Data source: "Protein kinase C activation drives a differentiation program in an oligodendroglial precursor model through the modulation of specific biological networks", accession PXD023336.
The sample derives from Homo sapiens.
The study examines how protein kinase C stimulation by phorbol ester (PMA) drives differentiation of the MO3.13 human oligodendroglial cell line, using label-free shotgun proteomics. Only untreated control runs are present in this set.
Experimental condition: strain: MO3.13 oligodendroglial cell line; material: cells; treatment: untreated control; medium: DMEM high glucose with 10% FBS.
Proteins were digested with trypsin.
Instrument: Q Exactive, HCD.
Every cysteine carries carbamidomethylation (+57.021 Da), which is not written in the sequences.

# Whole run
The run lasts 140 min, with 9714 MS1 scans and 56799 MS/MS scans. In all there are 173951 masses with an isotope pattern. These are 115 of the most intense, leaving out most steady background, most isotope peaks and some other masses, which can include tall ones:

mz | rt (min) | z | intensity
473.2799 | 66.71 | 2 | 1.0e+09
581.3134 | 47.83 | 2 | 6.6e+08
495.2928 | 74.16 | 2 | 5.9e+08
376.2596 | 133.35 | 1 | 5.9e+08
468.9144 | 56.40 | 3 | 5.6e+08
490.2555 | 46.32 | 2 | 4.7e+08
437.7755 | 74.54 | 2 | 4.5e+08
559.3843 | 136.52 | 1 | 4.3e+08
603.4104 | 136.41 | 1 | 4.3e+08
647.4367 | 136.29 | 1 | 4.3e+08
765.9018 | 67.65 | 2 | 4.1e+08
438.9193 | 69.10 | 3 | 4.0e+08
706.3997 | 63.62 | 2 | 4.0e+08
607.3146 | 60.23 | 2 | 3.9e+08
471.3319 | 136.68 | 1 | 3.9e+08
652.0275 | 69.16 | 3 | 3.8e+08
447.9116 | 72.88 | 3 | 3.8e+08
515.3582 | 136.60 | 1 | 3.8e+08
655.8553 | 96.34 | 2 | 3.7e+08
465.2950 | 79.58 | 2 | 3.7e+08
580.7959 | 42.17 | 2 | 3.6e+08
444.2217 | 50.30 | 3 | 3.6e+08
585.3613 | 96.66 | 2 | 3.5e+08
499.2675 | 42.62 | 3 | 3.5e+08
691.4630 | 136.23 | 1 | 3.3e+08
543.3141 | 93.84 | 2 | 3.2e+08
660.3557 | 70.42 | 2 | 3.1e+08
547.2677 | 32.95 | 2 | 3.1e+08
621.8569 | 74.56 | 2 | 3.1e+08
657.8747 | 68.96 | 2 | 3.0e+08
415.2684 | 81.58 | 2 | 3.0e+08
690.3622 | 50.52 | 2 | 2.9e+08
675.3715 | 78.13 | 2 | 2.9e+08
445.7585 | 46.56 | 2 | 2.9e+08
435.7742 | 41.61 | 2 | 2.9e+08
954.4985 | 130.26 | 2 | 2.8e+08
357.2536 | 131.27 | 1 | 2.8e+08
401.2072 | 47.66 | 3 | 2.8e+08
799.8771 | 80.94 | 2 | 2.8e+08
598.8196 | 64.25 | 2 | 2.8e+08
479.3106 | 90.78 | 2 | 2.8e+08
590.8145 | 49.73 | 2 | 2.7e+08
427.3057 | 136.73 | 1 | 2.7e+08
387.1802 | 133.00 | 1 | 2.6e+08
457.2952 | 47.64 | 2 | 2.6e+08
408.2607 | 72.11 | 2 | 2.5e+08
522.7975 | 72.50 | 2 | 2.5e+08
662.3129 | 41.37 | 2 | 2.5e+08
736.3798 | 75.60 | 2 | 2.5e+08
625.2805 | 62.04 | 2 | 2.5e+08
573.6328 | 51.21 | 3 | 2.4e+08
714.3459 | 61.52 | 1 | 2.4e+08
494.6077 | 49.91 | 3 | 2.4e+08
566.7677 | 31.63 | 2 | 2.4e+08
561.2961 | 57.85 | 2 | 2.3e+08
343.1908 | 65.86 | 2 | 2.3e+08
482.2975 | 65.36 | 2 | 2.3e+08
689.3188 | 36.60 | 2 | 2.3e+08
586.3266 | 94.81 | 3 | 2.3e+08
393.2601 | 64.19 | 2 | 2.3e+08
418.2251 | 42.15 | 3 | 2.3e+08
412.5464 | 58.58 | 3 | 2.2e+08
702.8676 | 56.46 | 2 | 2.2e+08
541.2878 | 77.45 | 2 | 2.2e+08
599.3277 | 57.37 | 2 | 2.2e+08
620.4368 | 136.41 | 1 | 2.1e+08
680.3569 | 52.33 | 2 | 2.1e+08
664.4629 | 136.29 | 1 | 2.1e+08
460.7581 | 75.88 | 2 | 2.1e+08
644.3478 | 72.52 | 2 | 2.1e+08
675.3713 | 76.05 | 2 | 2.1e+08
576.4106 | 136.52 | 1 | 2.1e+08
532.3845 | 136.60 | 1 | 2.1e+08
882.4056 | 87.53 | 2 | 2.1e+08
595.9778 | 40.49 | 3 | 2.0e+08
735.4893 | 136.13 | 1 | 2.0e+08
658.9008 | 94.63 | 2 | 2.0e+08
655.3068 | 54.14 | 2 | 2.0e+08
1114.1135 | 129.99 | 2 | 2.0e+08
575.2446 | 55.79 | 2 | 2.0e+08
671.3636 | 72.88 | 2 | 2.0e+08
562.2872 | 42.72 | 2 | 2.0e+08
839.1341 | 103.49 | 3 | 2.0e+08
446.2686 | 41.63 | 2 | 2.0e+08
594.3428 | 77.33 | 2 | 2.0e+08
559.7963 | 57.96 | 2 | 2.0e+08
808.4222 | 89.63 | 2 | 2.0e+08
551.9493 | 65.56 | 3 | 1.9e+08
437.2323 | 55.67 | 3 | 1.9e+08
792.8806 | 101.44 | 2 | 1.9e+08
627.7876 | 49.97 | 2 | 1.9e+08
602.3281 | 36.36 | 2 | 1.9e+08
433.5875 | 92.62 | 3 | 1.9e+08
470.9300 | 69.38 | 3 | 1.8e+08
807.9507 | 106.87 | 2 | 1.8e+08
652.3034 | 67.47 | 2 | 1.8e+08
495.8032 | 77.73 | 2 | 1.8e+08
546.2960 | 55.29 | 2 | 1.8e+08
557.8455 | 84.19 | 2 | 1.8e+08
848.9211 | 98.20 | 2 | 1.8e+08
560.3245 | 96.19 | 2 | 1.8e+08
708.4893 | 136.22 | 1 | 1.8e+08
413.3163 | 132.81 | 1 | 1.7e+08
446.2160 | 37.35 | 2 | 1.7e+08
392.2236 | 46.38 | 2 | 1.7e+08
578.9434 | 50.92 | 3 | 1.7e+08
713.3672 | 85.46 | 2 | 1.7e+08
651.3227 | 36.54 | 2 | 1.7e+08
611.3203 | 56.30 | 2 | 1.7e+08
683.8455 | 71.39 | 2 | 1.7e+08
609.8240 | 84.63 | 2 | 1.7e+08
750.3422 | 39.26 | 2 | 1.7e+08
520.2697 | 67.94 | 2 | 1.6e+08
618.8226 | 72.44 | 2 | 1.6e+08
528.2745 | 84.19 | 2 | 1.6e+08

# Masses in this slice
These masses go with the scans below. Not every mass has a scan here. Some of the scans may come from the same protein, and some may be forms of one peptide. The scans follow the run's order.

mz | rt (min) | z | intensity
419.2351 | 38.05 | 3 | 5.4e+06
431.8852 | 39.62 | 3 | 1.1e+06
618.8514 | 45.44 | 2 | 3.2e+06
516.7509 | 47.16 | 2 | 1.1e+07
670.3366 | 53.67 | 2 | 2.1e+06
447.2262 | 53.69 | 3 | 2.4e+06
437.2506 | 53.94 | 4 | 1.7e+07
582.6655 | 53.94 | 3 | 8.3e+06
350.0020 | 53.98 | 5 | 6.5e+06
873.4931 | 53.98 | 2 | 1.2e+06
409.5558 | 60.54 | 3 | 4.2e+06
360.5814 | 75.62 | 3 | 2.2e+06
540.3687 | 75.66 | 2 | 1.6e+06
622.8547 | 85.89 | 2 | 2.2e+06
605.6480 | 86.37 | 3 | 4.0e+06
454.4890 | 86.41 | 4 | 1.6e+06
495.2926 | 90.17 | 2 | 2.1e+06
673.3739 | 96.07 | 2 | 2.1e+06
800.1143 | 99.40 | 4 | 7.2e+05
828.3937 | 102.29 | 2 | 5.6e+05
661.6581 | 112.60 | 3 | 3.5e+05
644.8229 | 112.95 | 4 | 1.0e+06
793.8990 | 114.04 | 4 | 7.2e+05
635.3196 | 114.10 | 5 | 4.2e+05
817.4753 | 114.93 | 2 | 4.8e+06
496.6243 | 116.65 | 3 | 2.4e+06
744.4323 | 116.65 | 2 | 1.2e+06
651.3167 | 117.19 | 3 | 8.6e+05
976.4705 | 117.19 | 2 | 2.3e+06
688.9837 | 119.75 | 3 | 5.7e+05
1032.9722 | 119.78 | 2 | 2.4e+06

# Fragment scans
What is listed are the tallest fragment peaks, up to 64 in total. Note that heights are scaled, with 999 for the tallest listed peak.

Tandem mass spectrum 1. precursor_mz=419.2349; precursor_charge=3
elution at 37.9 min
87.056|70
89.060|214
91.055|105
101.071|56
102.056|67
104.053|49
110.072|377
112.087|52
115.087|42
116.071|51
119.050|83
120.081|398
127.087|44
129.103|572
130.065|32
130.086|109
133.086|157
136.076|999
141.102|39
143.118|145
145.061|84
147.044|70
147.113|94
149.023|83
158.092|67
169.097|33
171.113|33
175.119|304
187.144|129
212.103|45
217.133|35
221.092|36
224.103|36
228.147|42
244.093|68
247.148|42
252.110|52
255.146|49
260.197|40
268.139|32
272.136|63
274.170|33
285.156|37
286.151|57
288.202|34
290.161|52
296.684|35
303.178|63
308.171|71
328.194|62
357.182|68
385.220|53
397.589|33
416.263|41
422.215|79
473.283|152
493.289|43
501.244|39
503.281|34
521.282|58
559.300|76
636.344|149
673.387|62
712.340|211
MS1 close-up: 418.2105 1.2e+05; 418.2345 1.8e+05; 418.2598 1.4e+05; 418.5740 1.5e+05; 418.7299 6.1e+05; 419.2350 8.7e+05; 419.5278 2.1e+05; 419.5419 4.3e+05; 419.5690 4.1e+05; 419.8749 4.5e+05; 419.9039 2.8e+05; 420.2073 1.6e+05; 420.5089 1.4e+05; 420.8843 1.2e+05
Interpretation: GLHNVVYGIQR, 0.99
Protein: CCR4-NOT transcription complex subunit 1 (CNOT1, A5YKK6)
Annotated peaks:
87.06,immonium N
101.07,immonium Q
110.07,immonium H
112.09,immonium R-NH3
136.08,immonium Y
143.12,a2
158.09,y1-NH3
171.11,b2
175.12,y1
221.09,YG internal
252.11,HN internal
286.15,y2-NH3
290.16,b3-H2O
303.18,y2
308.17,b3
416.26,y3
422.22,b4
473.28,y4
493.29,a5
521.28,b5
636.34,y5

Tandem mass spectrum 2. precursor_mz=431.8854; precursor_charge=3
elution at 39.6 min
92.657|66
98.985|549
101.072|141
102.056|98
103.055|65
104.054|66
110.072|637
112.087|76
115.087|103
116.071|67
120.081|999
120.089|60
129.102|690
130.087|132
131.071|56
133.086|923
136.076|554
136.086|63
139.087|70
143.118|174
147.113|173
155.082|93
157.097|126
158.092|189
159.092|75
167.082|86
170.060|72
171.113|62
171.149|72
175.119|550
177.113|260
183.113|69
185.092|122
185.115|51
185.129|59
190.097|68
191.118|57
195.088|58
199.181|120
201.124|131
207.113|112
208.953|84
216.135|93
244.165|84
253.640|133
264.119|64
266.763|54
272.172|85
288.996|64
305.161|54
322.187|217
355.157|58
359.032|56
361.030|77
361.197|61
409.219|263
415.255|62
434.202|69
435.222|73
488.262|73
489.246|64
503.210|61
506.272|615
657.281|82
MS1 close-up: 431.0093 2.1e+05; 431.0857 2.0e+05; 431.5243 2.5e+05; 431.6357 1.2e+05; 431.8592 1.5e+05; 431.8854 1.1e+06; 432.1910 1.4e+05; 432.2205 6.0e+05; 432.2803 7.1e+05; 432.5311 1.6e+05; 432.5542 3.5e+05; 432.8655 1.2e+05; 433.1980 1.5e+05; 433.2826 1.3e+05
Interpretation: SKGDDATLPSFR, 0.99
Protein: Rho GTPase-activating protein 18 (ARHGAP18, Q8N392)
Annotated peaks:
112.09,immonium R-NH3
120.08,immonium F
158.09,y1-NH3
175.12,y1
216.14,b2
253.64,y4++
305.16,y2-NH3
322.19,y2
409.22,y3
488.26,y4-H2O
489.25,y4-NH3
503.21,b5
506.27,y4
657.28,b7-H2O

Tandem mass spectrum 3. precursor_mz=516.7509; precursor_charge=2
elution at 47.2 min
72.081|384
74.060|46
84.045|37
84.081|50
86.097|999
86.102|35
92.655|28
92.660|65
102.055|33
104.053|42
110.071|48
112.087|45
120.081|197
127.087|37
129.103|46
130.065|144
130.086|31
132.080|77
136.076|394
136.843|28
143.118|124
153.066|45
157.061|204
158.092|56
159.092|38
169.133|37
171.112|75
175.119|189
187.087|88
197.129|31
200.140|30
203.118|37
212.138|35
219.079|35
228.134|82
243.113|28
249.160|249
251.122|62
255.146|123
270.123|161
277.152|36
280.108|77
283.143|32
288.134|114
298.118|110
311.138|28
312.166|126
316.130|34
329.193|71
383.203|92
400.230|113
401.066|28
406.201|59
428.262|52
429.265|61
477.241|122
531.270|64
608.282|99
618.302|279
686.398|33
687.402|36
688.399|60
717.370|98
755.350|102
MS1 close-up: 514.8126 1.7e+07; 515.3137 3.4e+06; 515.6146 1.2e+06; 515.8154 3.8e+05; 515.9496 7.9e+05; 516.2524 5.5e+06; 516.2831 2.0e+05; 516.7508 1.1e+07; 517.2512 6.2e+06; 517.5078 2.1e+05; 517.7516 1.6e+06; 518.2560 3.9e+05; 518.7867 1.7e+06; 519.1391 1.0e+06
Interpretation: EWVSMAGPR, 0.99
Protein: DNA replication licensing factor MCM2 (MCM2, P49736)
Annotated peaks:
72.08,immonium V
84.05,immonium E-H2O
102.06,a1
104.05,immonium M
112.09,immonium R-NH3
158.09,y1-NH3
159.09,immonium W
175.12,y1
255.15,y2-NH3
288.13,a2
298.12,b2-H2O
312.17,y3-NH3
316.13,b2
329.19,y3
383.20,y4-NH3
400.23,y4
531.27,y5
618.30,y6
717.37,y7
Probably co-isolated: IYFMAGSSR, 2+, precursor 516.25. Ions: b2 277.15, y4 406.20, y5 477.24, y6 608.28, y7 755.35

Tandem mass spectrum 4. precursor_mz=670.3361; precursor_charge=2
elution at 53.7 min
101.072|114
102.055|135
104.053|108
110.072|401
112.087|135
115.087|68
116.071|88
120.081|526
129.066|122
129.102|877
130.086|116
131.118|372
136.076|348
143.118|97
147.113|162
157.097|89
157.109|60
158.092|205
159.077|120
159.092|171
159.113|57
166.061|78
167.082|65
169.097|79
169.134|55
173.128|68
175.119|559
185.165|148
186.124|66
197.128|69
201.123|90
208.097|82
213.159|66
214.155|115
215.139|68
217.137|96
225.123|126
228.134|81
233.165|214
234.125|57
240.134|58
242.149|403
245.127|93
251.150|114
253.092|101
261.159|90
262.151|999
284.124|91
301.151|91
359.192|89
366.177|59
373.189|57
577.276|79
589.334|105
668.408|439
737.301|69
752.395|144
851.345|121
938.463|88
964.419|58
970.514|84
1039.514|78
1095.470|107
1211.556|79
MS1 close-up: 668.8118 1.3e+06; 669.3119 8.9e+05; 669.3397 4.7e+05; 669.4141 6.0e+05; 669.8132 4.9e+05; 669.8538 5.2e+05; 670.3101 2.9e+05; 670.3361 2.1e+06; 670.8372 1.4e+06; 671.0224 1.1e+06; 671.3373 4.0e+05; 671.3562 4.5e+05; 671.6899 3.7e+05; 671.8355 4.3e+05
Interpretation: KGDTWYLVDSR, 0.99
Protein: Ubiquitin carboxyl-terminal hydrolase 15 (USP15, Q9Y4E8)
Annotated peaks:
112.09,immonium R-NH3
136.08,immonium Y
157.11,y1-H2O
158.09,y1-NH3
159.09,immonium W
169.10,b2-NH3
175.12,y1
186.12,b2
245.13,y2-NH3
262.15,y2
284.12,b3-NH3
301.15,b3
589.33,y5
752.40,y6
938.46,y7
1039.51,y8
1211.56,y10
Probably co-isolated: LQMLNCCIER, 2+, precursor 668.81. Ions: b2 242.15, b3 373.19, y4 577.28, y5 737.30, y6 851.35, y8 1095.47

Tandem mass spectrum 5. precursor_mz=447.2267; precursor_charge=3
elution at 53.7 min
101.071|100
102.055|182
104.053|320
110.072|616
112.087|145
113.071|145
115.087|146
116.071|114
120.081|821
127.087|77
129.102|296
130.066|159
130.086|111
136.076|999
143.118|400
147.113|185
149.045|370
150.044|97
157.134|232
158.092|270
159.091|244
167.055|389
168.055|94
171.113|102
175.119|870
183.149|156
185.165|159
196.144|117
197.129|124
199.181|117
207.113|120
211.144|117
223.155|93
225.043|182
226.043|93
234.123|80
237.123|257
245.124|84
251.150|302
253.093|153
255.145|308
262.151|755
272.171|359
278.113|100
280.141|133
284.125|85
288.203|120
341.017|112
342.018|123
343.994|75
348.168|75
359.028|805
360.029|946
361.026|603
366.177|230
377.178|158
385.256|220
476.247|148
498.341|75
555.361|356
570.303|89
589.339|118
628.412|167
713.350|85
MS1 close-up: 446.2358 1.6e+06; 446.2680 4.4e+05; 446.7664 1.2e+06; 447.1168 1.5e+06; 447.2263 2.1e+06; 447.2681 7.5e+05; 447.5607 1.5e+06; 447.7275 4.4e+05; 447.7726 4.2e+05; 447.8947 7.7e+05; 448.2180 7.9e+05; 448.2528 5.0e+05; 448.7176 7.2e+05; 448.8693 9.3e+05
Interpretation: KGDTWYLVDSR, 0.99
Protein: Ubiquitin carboxyl-terminal hydrolase 15 (USP15, Q9Y4E8)
Annotated peaks:
112.09,immonium R-NH3
136.08,immonium Y
158.09,y1-NH3
159.09,immonium W
175.12,y1
245.12,y2-NH3
262.15,y2
284.13,b3-NH3
377.18,y3
476.25,y4

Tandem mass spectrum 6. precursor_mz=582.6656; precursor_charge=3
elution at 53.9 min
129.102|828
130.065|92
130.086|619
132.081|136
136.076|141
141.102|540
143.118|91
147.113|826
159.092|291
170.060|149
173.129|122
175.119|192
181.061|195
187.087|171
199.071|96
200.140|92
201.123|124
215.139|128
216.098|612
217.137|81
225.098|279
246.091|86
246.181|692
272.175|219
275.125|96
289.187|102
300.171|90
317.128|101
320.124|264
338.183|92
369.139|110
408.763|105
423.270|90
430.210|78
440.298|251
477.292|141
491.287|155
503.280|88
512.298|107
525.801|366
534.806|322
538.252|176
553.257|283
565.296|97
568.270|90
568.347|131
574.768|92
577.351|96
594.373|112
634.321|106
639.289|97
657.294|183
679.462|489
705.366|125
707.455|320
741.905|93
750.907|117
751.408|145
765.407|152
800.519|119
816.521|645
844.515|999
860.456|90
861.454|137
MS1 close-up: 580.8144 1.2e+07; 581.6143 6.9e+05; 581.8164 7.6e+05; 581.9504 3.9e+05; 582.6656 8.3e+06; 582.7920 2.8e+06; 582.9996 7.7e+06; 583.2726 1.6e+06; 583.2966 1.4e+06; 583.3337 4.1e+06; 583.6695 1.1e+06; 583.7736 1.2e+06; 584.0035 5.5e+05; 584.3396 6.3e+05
Interpretation: LGLRPGIHHSLFGDVK, 0.99
Protein: Melanoma-associated antigen D2 (MAGED2, Q9UNF1)
Annotated peaks:
129.10,y1-H2O
130.09,y1-NH3
143.12,a2
147.11,y1
246.18,y2
320.12,FGD internal
338.18,HSL internal
423.27,b4-NH3
440.30,b4
491.29,b9++
525.80,b10-H2O++
534.81,b10++
565.30,y5
577.35,b6-NH3
594.37,b6
679.46,a7
707.46,b7
741.91,b14-H2O++
750.91,b14++
751.41,b14++ isotope
765.41,y7
816.52,a8
844.52,b8

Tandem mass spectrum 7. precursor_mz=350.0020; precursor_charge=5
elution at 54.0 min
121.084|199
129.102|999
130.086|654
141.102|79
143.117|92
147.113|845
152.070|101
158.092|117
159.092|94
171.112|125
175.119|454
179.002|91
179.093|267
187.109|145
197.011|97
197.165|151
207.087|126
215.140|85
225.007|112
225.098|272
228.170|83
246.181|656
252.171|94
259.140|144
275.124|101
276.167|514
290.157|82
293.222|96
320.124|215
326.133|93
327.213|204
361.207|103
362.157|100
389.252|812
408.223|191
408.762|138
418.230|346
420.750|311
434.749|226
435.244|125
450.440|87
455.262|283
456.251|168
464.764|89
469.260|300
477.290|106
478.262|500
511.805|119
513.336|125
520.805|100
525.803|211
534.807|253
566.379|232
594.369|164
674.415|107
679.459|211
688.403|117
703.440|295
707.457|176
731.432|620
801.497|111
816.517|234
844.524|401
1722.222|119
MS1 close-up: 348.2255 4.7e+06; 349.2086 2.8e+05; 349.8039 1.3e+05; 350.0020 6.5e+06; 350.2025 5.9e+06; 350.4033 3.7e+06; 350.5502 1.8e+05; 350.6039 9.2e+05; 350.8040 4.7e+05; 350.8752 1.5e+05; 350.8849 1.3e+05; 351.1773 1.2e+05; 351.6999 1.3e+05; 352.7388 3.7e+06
Same neutral mass as scan 6, at another charge and at about the same time. Recurring here: scan 6's b6, b7, b8, b10++, y1 and y2.
Interpretation: LGLRPGIHHSLFGDVK, 0.99
Protein: Melanoma-associated antigen D2 (MAGED2, Q9UNF1)
Annotated peaks:
129.10,y1-H2O
130.09,y1-NH3
143.12,a2
147.11,y1
171.11,b2
228.17,y2-H2O
246.18,y2
320.12,FGD internal
327.21,GLR internal
361.21,y3
362.16,HHS internal
418.23,y4
525.80,b10-H2O++
534.81,b10++
566.38,a6
594.37,b6
679.46,a7
707.46,b7
816.52,a8
844.52,b8

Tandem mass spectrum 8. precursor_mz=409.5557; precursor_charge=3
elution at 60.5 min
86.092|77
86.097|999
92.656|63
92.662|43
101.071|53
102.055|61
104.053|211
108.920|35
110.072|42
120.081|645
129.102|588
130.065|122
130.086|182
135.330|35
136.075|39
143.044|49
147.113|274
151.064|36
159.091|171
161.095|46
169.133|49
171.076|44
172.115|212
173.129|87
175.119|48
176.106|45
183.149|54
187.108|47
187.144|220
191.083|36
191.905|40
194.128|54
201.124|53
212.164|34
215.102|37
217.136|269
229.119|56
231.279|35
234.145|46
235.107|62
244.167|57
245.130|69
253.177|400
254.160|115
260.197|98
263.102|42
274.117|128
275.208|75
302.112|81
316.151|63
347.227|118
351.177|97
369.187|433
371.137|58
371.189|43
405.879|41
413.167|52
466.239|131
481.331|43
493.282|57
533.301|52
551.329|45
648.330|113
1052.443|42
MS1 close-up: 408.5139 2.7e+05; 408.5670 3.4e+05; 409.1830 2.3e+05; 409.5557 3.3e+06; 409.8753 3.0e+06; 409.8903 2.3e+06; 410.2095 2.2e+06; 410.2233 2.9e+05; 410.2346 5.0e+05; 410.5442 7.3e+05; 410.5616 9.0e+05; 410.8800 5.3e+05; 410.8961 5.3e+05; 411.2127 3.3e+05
Interpretation: RPDPIDWSLK, 0.99
Protein: Glycine amidinotransferase, mitochondrial (GATM, P50440)
Annotated peaks:
86.10,immonium L/I
129.10,y1-H2O
130.09,y1-NH3
147.11,y1
159.09,immonium W
254.16,b2
260.20,y2
347.23,y3
351.18,b3-H2O
369.19,b3
466.24,b4
533.30,y4
648.33,y5

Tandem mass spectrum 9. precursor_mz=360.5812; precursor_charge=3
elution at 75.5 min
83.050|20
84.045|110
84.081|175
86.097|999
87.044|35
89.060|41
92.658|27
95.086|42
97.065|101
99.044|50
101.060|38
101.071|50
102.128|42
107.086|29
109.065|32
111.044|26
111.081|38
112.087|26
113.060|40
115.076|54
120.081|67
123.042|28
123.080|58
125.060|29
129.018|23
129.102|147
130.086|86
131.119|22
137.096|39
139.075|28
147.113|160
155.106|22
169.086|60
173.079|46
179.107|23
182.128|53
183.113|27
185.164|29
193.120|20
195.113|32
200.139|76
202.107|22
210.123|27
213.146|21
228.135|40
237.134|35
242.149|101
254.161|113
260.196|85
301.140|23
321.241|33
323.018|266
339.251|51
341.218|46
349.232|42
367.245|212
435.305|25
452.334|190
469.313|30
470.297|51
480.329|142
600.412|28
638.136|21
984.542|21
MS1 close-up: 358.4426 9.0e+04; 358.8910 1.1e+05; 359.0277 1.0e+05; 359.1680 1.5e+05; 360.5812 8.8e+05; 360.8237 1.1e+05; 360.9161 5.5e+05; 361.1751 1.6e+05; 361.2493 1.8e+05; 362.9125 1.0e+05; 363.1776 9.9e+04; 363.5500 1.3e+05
Interpretation: RPLLLQVLK, 0.99
Protein: Telomere length regulation protein TEL2 homolog (TELO2, Q9Y4R8)
Annotated peaks:
84.05,immonium Q-NH3
84.08,immonium K-NH3
86.10,immonium L/I
101.07,immonium Q
112.09,immonium R-NH3
129.10,y1-H2O
130.09,y1-NH3
147.11,y1
200.14,QV-CO internal
228.14,QV internal
237.13,b2-NH3
242.15,LQ internal
254.16,b2
260.20,y2
339.25,a3
341.22,LQV internal
349.23,b3-H2O
367.25,b3
452.33,a4
469.31,y4-H2O
470.30,y4-NH3
480.33,b4
600.41,y5

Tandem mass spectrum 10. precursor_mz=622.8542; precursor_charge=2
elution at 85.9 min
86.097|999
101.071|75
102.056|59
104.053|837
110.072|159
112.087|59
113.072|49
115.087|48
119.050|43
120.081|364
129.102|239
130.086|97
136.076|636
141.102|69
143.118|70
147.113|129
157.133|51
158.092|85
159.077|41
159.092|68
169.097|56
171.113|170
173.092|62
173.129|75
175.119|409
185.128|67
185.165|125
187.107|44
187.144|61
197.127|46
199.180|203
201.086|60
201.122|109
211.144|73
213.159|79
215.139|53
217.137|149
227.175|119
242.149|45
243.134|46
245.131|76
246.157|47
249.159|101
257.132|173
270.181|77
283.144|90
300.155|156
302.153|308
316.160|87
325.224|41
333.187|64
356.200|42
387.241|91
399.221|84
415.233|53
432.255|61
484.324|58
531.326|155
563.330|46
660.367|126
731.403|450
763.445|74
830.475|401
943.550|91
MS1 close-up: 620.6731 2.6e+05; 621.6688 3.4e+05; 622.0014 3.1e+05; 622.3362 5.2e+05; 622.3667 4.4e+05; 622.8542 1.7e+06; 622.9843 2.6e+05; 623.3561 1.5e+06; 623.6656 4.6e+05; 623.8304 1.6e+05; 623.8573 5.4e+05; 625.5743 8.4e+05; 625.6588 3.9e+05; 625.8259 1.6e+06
Interpretation: LGMIVAEVVSAR, 0.99
Protein: Telomere length regulation protein TEL2 homolog (TELO2, Q9Y4R8)
Annotated peaks:
86.10,immonium L/I
102.06,immonium E
104.05,immonium M
112.09,immonium R-NH3
143.12,a2
158.09,y1-NH3
159.08,SA internal
169.10,VS-H2O internal
171.11,b2
173.09,AE-CO internal
175.12,y1
185.17,IV-CO internal
187.11,VS internal
201.09,AE internal
213.16,IV internal
217.14,MI-CO internal
245.13,MI internal
246.16,y2
300.16,VAE internal
302.15,b3
316.16,y3-NH3
333.19,y3
387.24,a4
399.22,VAEV internal
415.23,b4
432.26,y4
531.33,y5
660.37,y6
731.40,y7
830.48,y8
943.55,y9

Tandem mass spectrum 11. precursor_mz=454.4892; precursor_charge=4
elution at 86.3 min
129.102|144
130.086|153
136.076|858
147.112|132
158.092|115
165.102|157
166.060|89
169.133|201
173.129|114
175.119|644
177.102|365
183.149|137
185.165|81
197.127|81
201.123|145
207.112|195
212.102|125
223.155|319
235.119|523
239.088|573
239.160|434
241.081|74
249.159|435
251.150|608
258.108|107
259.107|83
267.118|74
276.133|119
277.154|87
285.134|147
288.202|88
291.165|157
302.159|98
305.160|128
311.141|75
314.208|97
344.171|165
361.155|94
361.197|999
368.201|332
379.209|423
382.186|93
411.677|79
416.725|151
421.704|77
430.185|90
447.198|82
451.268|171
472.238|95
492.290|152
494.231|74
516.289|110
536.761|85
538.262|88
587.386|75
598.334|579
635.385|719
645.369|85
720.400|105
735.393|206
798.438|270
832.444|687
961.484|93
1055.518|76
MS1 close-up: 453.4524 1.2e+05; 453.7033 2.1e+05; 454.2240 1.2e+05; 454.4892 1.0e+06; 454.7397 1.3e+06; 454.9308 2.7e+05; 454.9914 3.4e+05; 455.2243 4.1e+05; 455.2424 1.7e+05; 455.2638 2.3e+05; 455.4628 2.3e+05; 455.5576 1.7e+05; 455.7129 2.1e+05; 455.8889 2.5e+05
Interpretation: HLQLSFQEPHFYLR, 0.99
Protein: Forkhead box protein K1 (FOXK1, P85037)
Annotated peaks:
136.08,immonium Y
158.09,y1-NH3
173.13,LS-CO internal
175.12,y1
201.12,LS internal
223.16,a2
235.12,PH internal
249.16,YL-CO internal
251.15,b2
258.11,QE internal
276.13,FQ internal
277.15,YL internal
285.13,HF internal
288.20,y2
311.14,FY internal
361.20,b3-H2O
368.20,y5++
379.21,b3
382.19,PHF internal
416.73,y6++
451.27,y3
472.24,y7-H2O++
492.29,b4
536.76,y8-NH3++
598.33,y4
735.39,y5
832.44,y6
961.48,y7

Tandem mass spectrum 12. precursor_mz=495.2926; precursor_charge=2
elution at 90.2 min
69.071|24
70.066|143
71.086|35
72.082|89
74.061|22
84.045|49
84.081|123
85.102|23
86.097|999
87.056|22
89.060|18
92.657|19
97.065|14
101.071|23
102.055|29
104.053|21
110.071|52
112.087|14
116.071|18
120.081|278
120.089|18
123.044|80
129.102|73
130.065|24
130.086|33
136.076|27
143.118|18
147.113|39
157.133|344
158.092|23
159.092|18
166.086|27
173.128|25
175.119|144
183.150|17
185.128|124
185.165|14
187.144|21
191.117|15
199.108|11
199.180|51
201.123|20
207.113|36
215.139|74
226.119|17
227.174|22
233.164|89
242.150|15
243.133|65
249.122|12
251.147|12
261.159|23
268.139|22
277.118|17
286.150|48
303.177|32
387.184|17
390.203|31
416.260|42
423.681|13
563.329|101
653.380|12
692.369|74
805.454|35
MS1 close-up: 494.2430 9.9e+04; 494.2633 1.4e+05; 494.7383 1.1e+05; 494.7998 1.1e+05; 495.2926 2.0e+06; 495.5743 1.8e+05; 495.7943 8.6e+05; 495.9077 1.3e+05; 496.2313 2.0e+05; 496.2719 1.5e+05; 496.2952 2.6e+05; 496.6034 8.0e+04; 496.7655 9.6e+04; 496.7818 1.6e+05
Interpretation: ALLEFLQR, 0.99
Protein: Rho GTPase-activating protein 18 (ARHGAP18, Q8N392)
Annotated peaks:
84.05,immonium E-H2O
86.10,immonium L/I
101.07,immonium Q
102.06,immonium E
112.09,immonium R-NH3
120.08,immonium F
157.13,a2
158.09,y1-NH3
175.12,y1
185.13,b2
199.18,LL-CO internal
215.14,LE-CO internal
227.17,LL internal
233.16,FL-CO internal
242.15,LQ internal
243.13,LE internal
249.12,EF-CO internal
261.16,FL internal
277.12,EF internal
286.15,y2-NH3
303.18,y2
390.20,LEF internal
416.26,y3
563.33,y4
692.37,y5
805.45,y6

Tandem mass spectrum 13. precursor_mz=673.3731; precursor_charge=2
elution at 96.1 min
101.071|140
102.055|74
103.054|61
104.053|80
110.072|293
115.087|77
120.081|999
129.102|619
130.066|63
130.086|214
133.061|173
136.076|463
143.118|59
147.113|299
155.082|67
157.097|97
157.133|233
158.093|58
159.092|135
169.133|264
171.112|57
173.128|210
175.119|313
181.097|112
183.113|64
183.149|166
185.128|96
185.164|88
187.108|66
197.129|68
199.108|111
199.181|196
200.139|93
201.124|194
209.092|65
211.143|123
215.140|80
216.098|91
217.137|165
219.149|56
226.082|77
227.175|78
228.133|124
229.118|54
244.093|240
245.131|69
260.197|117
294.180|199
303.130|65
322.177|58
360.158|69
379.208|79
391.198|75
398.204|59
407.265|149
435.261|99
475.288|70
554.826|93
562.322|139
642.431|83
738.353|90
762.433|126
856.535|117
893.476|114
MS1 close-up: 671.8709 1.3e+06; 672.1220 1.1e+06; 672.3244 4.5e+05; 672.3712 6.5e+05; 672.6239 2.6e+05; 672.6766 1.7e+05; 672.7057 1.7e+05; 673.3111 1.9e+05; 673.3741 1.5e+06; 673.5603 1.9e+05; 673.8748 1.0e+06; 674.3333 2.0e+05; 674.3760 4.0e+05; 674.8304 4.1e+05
Interpretation: EPLLMSISTNLK, 0.99
Protein: CCR4-NOT transcription complex subunit 1 (CNOT1, A5YKK6)
Annotated peaks:
102.06,a1
104.05,immonium M
129.10,y1-H2O
130.09,y1-NH3
147.11,y1
199.11,a2
209.09,b2-H2O
260.20,y2
322.18,b3-H2O
435.26,b4-H2O
475.29,y4
562.32,y5
762.43,y7
893.48,y8

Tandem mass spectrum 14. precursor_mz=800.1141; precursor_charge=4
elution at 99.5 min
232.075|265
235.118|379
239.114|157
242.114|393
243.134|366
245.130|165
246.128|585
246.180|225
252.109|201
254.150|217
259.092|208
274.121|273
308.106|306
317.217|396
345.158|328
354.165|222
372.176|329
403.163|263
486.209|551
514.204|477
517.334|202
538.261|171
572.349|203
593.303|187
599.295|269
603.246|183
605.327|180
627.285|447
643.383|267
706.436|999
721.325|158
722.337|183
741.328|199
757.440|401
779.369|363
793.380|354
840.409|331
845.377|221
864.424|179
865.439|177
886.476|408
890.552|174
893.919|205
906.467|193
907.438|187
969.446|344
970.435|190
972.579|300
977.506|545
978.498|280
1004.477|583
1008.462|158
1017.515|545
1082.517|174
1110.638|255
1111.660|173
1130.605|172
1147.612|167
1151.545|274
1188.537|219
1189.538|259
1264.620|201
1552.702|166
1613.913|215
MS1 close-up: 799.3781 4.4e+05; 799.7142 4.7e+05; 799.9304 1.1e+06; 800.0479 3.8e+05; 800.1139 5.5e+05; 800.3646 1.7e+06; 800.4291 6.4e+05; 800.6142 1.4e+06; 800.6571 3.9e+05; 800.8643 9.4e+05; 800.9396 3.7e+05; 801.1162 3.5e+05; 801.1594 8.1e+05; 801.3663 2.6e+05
Interpretation: AAFCLEELMMTNPHNHLYCQQYAEVK, 0.60
Protein: ER membrane protein complex subunit 2 (EMC2, Q15006), if the peptide is right
Annotated peaks:
246.18,y2
845.38,y13++
865.44,y7
893.92,y14++
1008.46,y8-NH3
1188.54,y9
1189.54,y9 isotope
1552.70,y12
Probably co-isolated: DFNHINVELSLLGK, 2+, precursor 799.93. Ions: y3 317.22, b4 514.20, y5 517.33, b5 627.29, b6 741.33, b9 1082.52

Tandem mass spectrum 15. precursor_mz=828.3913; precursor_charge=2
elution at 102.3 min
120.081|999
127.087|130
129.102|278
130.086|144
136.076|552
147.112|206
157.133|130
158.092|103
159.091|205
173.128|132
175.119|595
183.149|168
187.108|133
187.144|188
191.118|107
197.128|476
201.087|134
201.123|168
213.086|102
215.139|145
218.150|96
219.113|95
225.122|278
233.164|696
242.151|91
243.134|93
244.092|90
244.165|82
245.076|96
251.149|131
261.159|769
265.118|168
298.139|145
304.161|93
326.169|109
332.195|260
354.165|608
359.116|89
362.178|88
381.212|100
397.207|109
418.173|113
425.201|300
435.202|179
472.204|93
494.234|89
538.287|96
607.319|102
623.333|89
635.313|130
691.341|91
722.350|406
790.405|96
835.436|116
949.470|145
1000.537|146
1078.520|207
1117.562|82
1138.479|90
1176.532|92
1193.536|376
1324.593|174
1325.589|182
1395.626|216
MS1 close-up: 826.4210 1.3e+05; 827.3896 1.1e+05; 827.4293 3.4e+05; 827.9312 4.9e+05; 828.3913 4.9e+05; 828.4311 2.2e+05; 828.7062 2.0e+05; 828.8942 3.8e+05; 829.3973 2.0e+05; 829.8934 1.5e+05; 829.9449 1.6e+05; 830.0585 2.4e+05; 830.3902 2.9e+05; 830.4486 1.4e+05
Interpretation: IFAMDENLSSIMER, 0.99
Protein: Ubiquitin carboxyl-terminal hydrolase 15 (USP15, Q9Y4E8)
Annotated peaks:
120.08,immonium F
158.09,y1-NH3
173.13,LS-CO internal
175.12,y1
191.12,FA-CO internal
201.12,LS internal
219.11,FA internal
233.16,a2
244.09,EN internal
245.08,DE internal
261.16,b2
304.16,y2
332.20,b3
359.12,DEN internal
418.17,y3-NH3
435.20,y3
472.20,DENL internal
635.31,y5
722.35,y6
835.44,y7
949.47,y8
1078.52,y9
1176.53,y10-NH3
1193.54,y10
1324.59,y11
1325.59,y11 isotope
1395.63,y12

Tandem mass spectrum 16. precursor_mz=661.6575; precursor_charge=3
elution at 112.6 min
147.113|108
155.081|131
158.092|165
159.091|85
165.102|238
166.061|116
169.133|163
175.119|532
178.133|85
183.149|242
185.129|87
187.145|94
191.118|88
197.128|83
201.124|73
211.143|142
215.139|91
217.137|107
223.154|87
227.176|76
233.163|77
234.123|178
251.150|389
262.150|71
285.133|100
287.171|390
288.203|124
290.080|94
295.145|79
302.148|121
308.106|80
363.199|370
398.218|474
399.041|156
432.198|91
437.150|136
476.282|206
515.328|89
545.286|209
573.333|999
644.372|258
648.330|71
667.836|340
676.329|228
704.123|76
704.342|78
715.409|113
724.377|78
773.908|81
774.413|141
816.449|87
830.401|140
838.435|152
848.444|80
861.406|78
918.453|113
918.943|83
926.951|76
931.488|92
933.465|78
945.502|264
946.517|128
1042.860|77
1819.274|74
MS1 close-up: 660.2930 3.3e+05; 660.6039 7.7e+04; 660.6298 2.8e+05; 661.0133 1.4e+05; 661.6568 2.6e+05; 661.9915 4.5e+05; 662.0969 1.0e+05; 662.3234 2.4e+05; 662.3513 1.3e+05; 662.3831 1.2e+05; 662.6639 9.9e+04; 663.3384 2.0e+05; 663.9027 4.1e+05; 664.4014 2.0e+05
Interpretation: FCEVIPGLNDTAENLLR + a sodium ion in place of a proton (+21.982 Da) (site open), 0.90
Protein: Inositol-3-phosphate synthase 1 (ISYNA1, Q9NPH2)
Annotated peaks:
158.09,y1-NH3
175.12,y1
288.20,y2
308.11,b2
437.15,b3
515.33,y4
644.37,y5
667.84,y12++
715.41,y6
724.38,y13++
773.91,y14++
774.41,y14++ isotope
816.45,y7
838.44,y15++
918.45,y16++

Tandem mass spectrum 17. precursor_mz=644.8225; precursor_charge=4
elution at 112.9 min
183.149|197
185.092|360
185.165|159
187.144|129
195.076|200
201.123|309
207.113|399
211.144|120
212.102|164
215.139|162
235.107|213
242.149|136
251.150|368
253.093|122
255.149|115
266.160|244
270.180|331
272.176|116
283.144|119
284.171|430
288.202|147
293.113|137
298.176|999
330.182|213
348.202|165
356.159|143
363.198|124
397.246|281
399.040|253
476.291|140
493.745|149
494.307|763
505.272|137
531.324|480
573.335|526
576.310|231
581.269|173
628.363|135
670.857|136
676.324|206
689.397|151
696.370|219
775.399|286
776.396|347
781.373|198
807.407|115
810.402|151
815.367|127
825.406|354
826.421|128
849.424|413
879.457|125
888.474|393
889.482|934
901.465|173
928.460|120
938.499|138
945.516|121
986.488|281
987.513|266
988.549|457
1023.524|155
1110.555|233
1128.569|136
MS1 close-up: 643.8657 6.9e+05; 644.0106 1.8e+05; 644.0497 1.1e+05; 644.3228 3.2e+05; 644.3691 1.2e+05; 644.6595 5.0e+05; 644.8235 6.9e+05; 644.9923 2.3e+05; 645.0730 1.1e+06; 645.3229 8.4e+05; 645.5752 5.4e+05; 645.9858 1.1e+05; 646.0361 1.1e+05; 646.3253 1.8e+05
Interpretation: FSLLSQHDISFYEALESDPLHK, 0.90
Protein: 2',5'-phosphodiesterase 12 (PDE12, Q6L8Q7)
Annotated peaks:
207.11,a2
235.11,b2
266.16,y2-H2O
284.17,y2
330.18,b3-H2O
348.20,PLH internal
494.31,y4
505.27,y9++
696.37,y6
807.41,y7-H2O
810.40,y21+++
825.41,y7
928.46,b8
938.50,y8
1023.52,b9-H2O
1110.56,b10-H2O
1128.57,b10
Probably co-isolated: NPTFMGLALHCIASVGSR, 3+, precursor 644.33. Ions: b2 212.10, y6 576.31, y7 689.40, y8 849.42, y9 986.49

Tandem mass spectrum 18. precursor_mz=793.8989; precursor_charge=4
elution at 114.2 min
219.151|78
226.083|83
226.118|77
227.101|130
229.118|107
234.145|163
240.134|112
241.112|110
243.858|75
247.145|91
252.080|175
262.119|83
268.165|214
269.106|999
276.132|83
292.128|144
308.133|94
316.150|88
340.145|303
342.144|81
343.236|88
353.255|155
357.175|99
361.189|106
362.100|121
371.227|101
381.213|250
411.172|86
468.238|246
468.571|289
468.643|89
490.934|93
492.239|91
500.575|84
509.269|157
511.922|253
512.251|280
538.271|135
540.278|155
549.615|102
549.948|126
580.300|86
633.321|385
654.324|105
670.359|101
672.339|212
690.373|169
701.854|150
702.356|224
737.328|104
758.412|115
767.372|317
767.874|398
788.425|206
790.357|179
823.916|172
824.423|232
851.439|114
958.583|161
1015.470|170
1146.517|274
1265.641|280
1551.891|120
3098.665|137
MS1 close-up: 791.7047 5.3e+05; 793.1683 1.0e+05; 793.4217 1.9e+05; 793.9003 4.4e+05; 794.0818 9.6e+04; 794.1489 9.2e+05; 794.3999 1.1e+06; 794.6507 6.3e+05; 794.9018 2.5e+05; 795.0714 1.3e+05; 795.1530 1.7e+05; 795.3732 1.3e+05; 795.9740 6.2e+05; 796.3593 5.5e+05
Interpretation: MHAAYIRPGGVHQDLPLGLMDDIYQFSK, 0.90
Protein: NADH dehydrogenase [ubiquinone] iron-sulfur protein 2, mitochondrial (NDUFS2, O75306)
Annotated peaks:
234.15,y2
241.11,a2
268.17,PLG internal
269.11,b2
340.15,b3
357.18,QDL internal
362.10,MDD internal
381.21,y3
492.24,y4-NH3
509.27,y4
511.92,b14+++
549.62,b15+++
549.95,b15+++ isotope
654.32,y5-H2O
672.34,y5
767.37,b14++
767.87,b14++ isotope
823.92,b15++
824.42,b15++ isotope
1015.47,y8
1146.52,y9

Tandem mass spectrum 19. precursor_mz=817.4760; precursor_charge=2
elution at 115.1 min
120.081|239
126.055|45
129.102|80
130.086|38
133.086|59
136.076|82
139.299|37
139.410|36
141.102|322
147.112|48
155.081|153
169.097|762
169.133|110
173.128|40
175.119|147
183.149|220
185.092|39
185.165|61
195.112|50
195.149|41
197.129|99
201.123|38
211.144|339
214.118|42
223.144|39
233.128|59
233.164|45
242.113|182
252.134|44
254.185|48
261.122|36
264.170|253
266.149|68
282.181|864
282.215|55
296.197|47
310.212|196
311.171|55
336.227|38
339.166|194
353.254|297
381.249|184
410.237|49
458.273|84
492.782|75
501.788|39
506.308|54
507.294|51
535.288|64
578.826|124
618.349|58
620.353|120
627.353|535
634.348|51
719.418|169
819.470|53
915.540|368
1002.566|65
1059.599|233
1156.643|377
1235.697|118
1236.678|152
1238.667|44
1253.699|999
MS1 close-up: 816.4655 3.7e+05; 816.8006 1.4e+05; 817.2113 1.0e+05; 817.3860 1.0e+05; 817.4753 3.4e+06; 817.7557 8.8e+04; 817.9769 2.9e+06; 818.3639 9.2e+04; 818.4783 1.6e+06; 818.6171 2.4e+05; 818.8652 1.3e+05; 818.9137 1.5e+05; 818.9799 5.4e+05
Interpretation: APLVPPGSPVVNALFR, 0.99
Protein: Inositol-3-phosphate synthase 1 (ISYNA1, Q9NPH2)
Annotated peaks:
120.08,immonium F
141.10,a2
155.08,PG internal
169.10,b2
169.13,VP-CO internal
175.12,y1
183.15,PL-CO internal
185.09,SP internal
195.11,PP internal
197.13,VP internal
211.14,PL internal
214.12,VN internal
242.11,PGS internal
252.13,PPG internal
254.19,a3
264.17,b3-H2O
282.18,b3
296.20,PVV internal
310.21,PLV internal
339.17,PPGS internal
353.25,a4
381.25,b4
410.24,PVVN internal
458.27,y8++
492.78,y9-H2O++
501.79,y9++
506.31,y4
535.29,PPGSPV internal
578.83,y11++
618.35,y12-H2O++
620.35,y5
627.35,y12++
1002.57,y9
1059.60,y10
1156.64,y11
1235.70,y12-H2O
1236.68,y12-NH3
1253.70,y12

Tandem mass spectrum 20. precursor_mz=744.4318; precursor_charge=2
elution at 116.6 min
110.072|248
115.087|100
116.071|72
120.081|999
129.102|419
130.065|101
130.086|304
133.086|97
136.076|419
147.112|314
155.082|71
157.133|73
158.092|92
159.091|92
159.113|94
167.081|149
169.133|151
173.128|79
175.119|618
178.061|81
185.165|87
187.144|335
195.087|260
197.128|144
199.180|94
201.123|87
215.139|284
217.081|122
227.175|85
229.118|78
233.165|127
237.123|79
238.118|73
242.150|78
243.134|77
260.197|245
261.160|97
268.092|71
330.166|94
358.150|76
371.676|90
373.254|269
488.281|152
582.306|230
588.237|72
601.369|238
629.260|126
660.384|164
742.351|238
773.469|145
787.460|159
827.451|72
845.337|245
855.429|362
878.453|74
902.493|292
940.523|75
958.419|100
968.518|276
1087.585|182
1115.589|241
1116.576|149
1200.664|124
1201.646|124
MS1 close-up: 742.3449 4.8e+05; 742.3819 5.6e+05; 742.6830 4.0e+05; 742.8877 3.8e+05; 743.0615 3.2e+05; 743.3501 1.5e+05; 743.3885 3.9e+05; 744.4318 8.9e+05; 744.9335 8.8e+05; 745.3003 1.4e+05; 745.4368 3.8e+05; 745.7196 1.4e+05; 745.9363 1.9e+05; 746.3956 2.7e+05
Interpretation: RDNNELLLFILK, 0.99
Protein: DNA replication licensing factor MCM2 (MCM2, P49736)
Annotated peaks:
120.08,immonium F
129.10,y1-H2O
130.09,y1-NH3
147.11,y1
260.20,y2
371.68,b6++
629.26,b5
742.35,b6
855.43,b7
940.52,a8
968.52,b8
1087.59,a9
1115.59,b9

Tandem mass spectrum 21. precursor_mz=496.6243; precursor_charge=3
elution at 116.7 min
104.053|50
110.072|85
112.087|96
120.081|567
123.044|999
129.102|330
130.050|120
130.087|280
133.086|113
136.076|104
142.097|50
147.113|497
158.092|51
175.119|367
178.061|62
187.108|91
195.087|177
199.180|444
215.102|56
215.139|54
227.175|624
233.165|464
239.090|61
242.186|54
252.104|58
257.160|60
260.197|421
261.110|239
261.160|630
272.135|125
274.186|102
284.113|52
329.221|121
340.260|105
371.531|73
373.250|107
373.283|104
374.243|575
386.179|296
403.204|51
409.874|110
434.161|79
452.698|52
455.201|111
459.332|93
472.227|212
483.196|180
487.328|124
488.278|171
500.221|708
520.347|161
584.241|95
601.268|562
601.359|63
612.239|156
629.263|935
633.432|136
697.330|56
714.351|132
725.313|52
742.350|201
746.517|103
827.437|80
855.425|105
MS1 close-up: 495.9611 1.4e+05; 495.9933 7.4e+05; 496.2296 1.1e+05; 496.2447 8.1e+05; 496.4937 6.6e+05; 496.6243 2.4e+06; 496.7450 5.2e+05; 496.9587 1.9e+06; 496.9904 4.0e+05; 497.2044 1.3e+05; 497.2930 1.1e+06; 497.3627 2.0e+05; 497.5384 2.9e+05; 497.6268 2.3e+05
The same neutral mass as scan 20, at another charge and at about the same time. Recurring here: that scan's b5, b6, b7, y1 and y2.
Interpretation: RDNNELLLFILK, 0.99
Protein: DNA replication licensing factor MCM2 (MCM2, P49736)
Annotated peaks:
112.09,immonium R-NH3
120.08,immonium F
129.10,y1-H2O
130.09,y1-NH3
147.11,y1
242.19,y2-H2O
260.20,y2
272.14,b2
340.26,LLL internal
373.28,y3
374.24,LLF internal
386.18,b3
472.23,a4
483.20,b4-NH3
487.33,LLLF internal
500.22,b4
520.35,y4
601.27,a5
612.24,b5-NH3
629.26,b5
633.43,y5
714.35,a6
742.35,b6
746.52,y6
827.44,a7
855.43,b7

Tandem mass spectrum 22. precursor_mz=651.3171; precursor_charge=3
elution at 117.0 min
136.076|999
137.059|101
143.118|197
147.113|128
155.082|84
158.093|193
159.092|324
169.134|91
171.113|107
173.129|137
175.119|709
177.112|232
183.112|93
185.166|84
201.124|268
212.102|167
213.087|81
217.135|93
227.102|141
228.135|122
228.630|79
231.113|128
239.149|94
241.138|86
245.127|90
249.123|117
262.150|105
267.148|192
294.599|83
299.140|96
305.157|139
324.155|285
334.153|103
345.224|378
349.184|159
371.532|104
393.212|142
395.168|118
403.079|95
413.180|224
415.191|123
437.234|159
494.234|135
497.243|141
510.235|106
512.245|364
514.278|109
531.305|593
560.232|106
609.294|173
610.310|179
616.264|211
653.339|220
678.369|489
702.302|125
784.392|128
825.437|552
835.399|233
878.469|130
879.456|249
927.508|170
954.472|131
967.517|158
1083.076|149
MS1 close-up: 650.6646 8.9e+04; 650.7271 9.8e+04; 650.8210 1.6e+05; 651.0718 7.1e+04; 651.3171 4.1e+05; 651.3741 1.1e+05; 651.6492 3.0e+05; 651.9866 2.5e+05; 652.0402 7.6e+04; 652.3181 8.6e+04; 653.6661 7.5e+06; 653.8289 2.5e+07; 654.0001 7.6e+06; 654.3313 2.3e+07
Interpretation: VPNSNPPEYEFFWGLR, 0.99
Protein: Melanoma-associated antigen D2 (MAGED2, Q9UNF1)
Annotated peaks:
136.08,immonium Y
143.12,GL-CO internal
158.09,y1-NH3
159.09,immonium W
169.13,a2
171.11,GL internal
175.12,y1
212.10,PN internal
227.10,PE internal
324.16,PPE internal
334.15,FW internal
345.22,y3
494.23,b5-H2O
512.25,b5
514.28,y4-NH3
531.31,y4
609.29,b6
616.26,PPEYE internal
678.37,y5
825.44,y6
835.40,b8
954.47,y7

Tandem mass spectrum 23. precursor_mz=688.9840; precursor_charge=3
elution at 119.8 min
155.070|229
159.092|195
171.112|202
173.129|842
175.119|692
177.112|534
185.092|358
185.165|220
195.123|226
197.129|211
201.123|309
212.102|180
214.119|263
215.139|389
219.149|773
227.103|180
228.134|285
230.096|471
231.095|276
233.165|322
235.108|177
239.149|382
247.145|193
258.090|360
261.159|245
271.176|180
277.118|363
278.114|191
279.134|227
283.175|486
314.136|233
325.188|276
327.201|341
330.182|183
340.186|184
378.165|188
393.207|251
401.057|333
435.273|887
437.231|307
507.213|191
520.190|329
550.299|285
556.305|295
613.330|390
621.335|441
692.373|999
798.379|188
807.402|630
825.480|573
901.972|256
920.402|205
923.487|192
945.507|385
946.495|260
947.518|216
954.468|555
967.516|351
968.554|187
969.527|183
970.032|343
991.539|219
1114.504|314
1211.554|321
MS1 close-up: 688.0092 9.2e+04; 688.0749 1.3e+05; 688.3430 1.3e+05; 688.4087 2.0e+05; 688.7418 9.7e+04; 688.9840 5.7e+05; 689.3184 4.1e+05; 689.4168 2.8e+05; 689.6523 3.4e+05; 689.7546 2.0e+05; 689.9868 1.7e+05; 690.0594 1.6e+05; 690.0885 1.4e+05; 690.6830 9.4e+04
Interpretation: FVTTEFEPCFDAADFIR, 0.99
Protein: Glycine amidinotransferase, mitochondrial (GATM, P50440)
Annotated peaks:
175.12,y1
219.15,a2
247.15,b2
271.18,y2-NH3
330.18,b3-H2O
378.17,TEF internal
435.27,y3
507.21,TEFE internal
520.19,PCFD internal
550.30,y4
621.34,y5
692.37,y6
807.40,y7
954.47,y8
1114.50,y9
1211.55,y10

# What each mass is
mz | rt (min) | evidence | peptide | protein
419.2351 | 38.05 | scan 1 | GLHNVVYGIQR | CNOT1
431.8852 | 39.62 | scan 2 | SKGDDATLPSFR | ARHGAP18
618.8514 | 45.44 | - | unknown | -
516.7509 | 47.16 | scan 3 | EWVSMAGPR | MCM2
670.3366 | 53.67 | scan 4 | KGDTWYLVDSR | USP15
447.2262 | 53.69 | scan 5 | KGDTWYLVDSR | USP15
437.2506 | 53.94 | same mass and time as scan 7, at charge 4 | LGLRPGIHHSLFGDVK | MAGED2
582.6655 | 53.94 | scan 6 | LGLRPGIHHSLFGDVK | MAGED2
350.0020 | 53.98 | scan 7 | LGLRPGIHHSLFGDVK | MAGED2
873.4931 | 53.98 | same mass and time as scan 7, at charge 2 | LGLRPGIHHSLFGDVK | MAGED2
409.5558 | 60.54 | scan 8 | RPDPIDWSLK | GATM
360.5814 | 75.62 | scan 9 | RPLLLQVLK | TELO2
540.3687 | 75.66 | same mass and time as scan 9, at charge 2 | RPLLLQVLK | TELO2
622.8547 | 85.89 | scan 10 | LGMIVAEVVSAR | TELO2
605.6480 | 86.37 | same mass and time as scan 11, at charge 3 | HLQLSFQEPHFYLR | FOXK1
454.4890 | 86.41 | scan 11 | HLQLSFQEPHFYLR | FOXK1
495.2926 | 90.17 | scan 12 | ALLEFLQR | ARHGAP18
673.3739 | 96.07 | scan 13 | EPLLMSISTNLK | CNOT1
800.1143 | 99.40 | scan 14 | AAFCLEELMMTNPHNHLYCQQYAEVK (uncertain) | EMC2, if the peptide is right
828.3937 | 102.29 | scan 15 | IFAMDENLSSIMER | USP15
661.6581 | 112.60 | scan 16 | FCEVIPGLNDTAENLLR and a sodium ion in place of a proton (+21.982 Da), position not fixed by the fragments | ISYNA1
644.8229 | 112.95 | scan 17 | FSLLSQHDISFYEALESDPLHK | PDE12
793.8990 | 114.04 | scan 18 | MHAAYIRPGGVHQDLPLGLMDDIYQFSK | NDUFS2
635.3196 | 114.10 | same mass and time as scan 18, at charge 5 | MHAAYIRPGGVHQDLPLGLMDDIYQFSK | NDUFS2
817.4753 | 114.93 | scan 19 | APLVPPGSPVVNALFR | ISYNA1
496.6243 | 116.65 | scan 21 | RDNNELLLFILK | MCM2
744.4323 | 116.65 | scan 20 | RDNNELLLFILK | MCM2
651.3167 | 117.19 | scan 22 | VPNSNPPEYEFFWGLR | MAGED2
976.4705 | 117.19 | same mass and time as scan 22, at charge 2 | VPNSNPPEYEFFWGLR | MAGED2
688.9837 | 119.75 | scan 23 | FVTTEFEPCFDAADFIR | GATM
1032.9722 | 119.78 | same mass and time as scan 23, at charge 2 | FVTTEFEPCFDAADFIR | GATM

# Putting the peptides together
- Scans 1 and 13: 2 peptides of CCR4-NOT transcription complex subunit 1 (CNOT1, A5YKK6). These scans cover residues 373-383 and 1459-1470 of its 2376 residues.
- Scans 2 and 12: 2 peptides of Rho GTPase-activating protein 18 (ARHGAP18, Q8N392). These scans cover residues 254-265 and 456-463 of its 663 residues.
- Scans 3, 20 and 21: 2 peptides of DNA replication licensing factor MCM2 (MCM2, P49736). These scans cover residues 184-192 and 826-837 of its 904 residues.
- Scans 4, 5 and 15: 2 peptides of Ubiquitin carboxyl-terminal hydrolase 15 (USP15, Q9Y4E8). These scans cover residues 26-36 and 533-546 of its 981 residues.
- Scans 6, 7 and 22: 2 peptides of Melanoma-associated antigen D2 (MAGED2, Q9UNF1). These scans cover residues 398-413 and 431-446 of its 606 residues.
- Scans 8 and 23: 2 peptides of Glycine amidinotransferase, mitochondrial (GATM, P50440). These scans cover residues 143-152 and 244-260 of its 423 residues.
- Scans 9 and 10: 2 peptides of Telomere length regulation protein TEL2 homolog (TELO2, Q9Y4R8). These scans cover residues 329-337 and 405-416 of its 837 residues.
- Scans 16 and 19: 2 peptides of Inositol-3-phosphate synthase 1 (ISYNA1, Q9NPH2). These scans cover residues 234-250 and 466-481 of its 558 residues.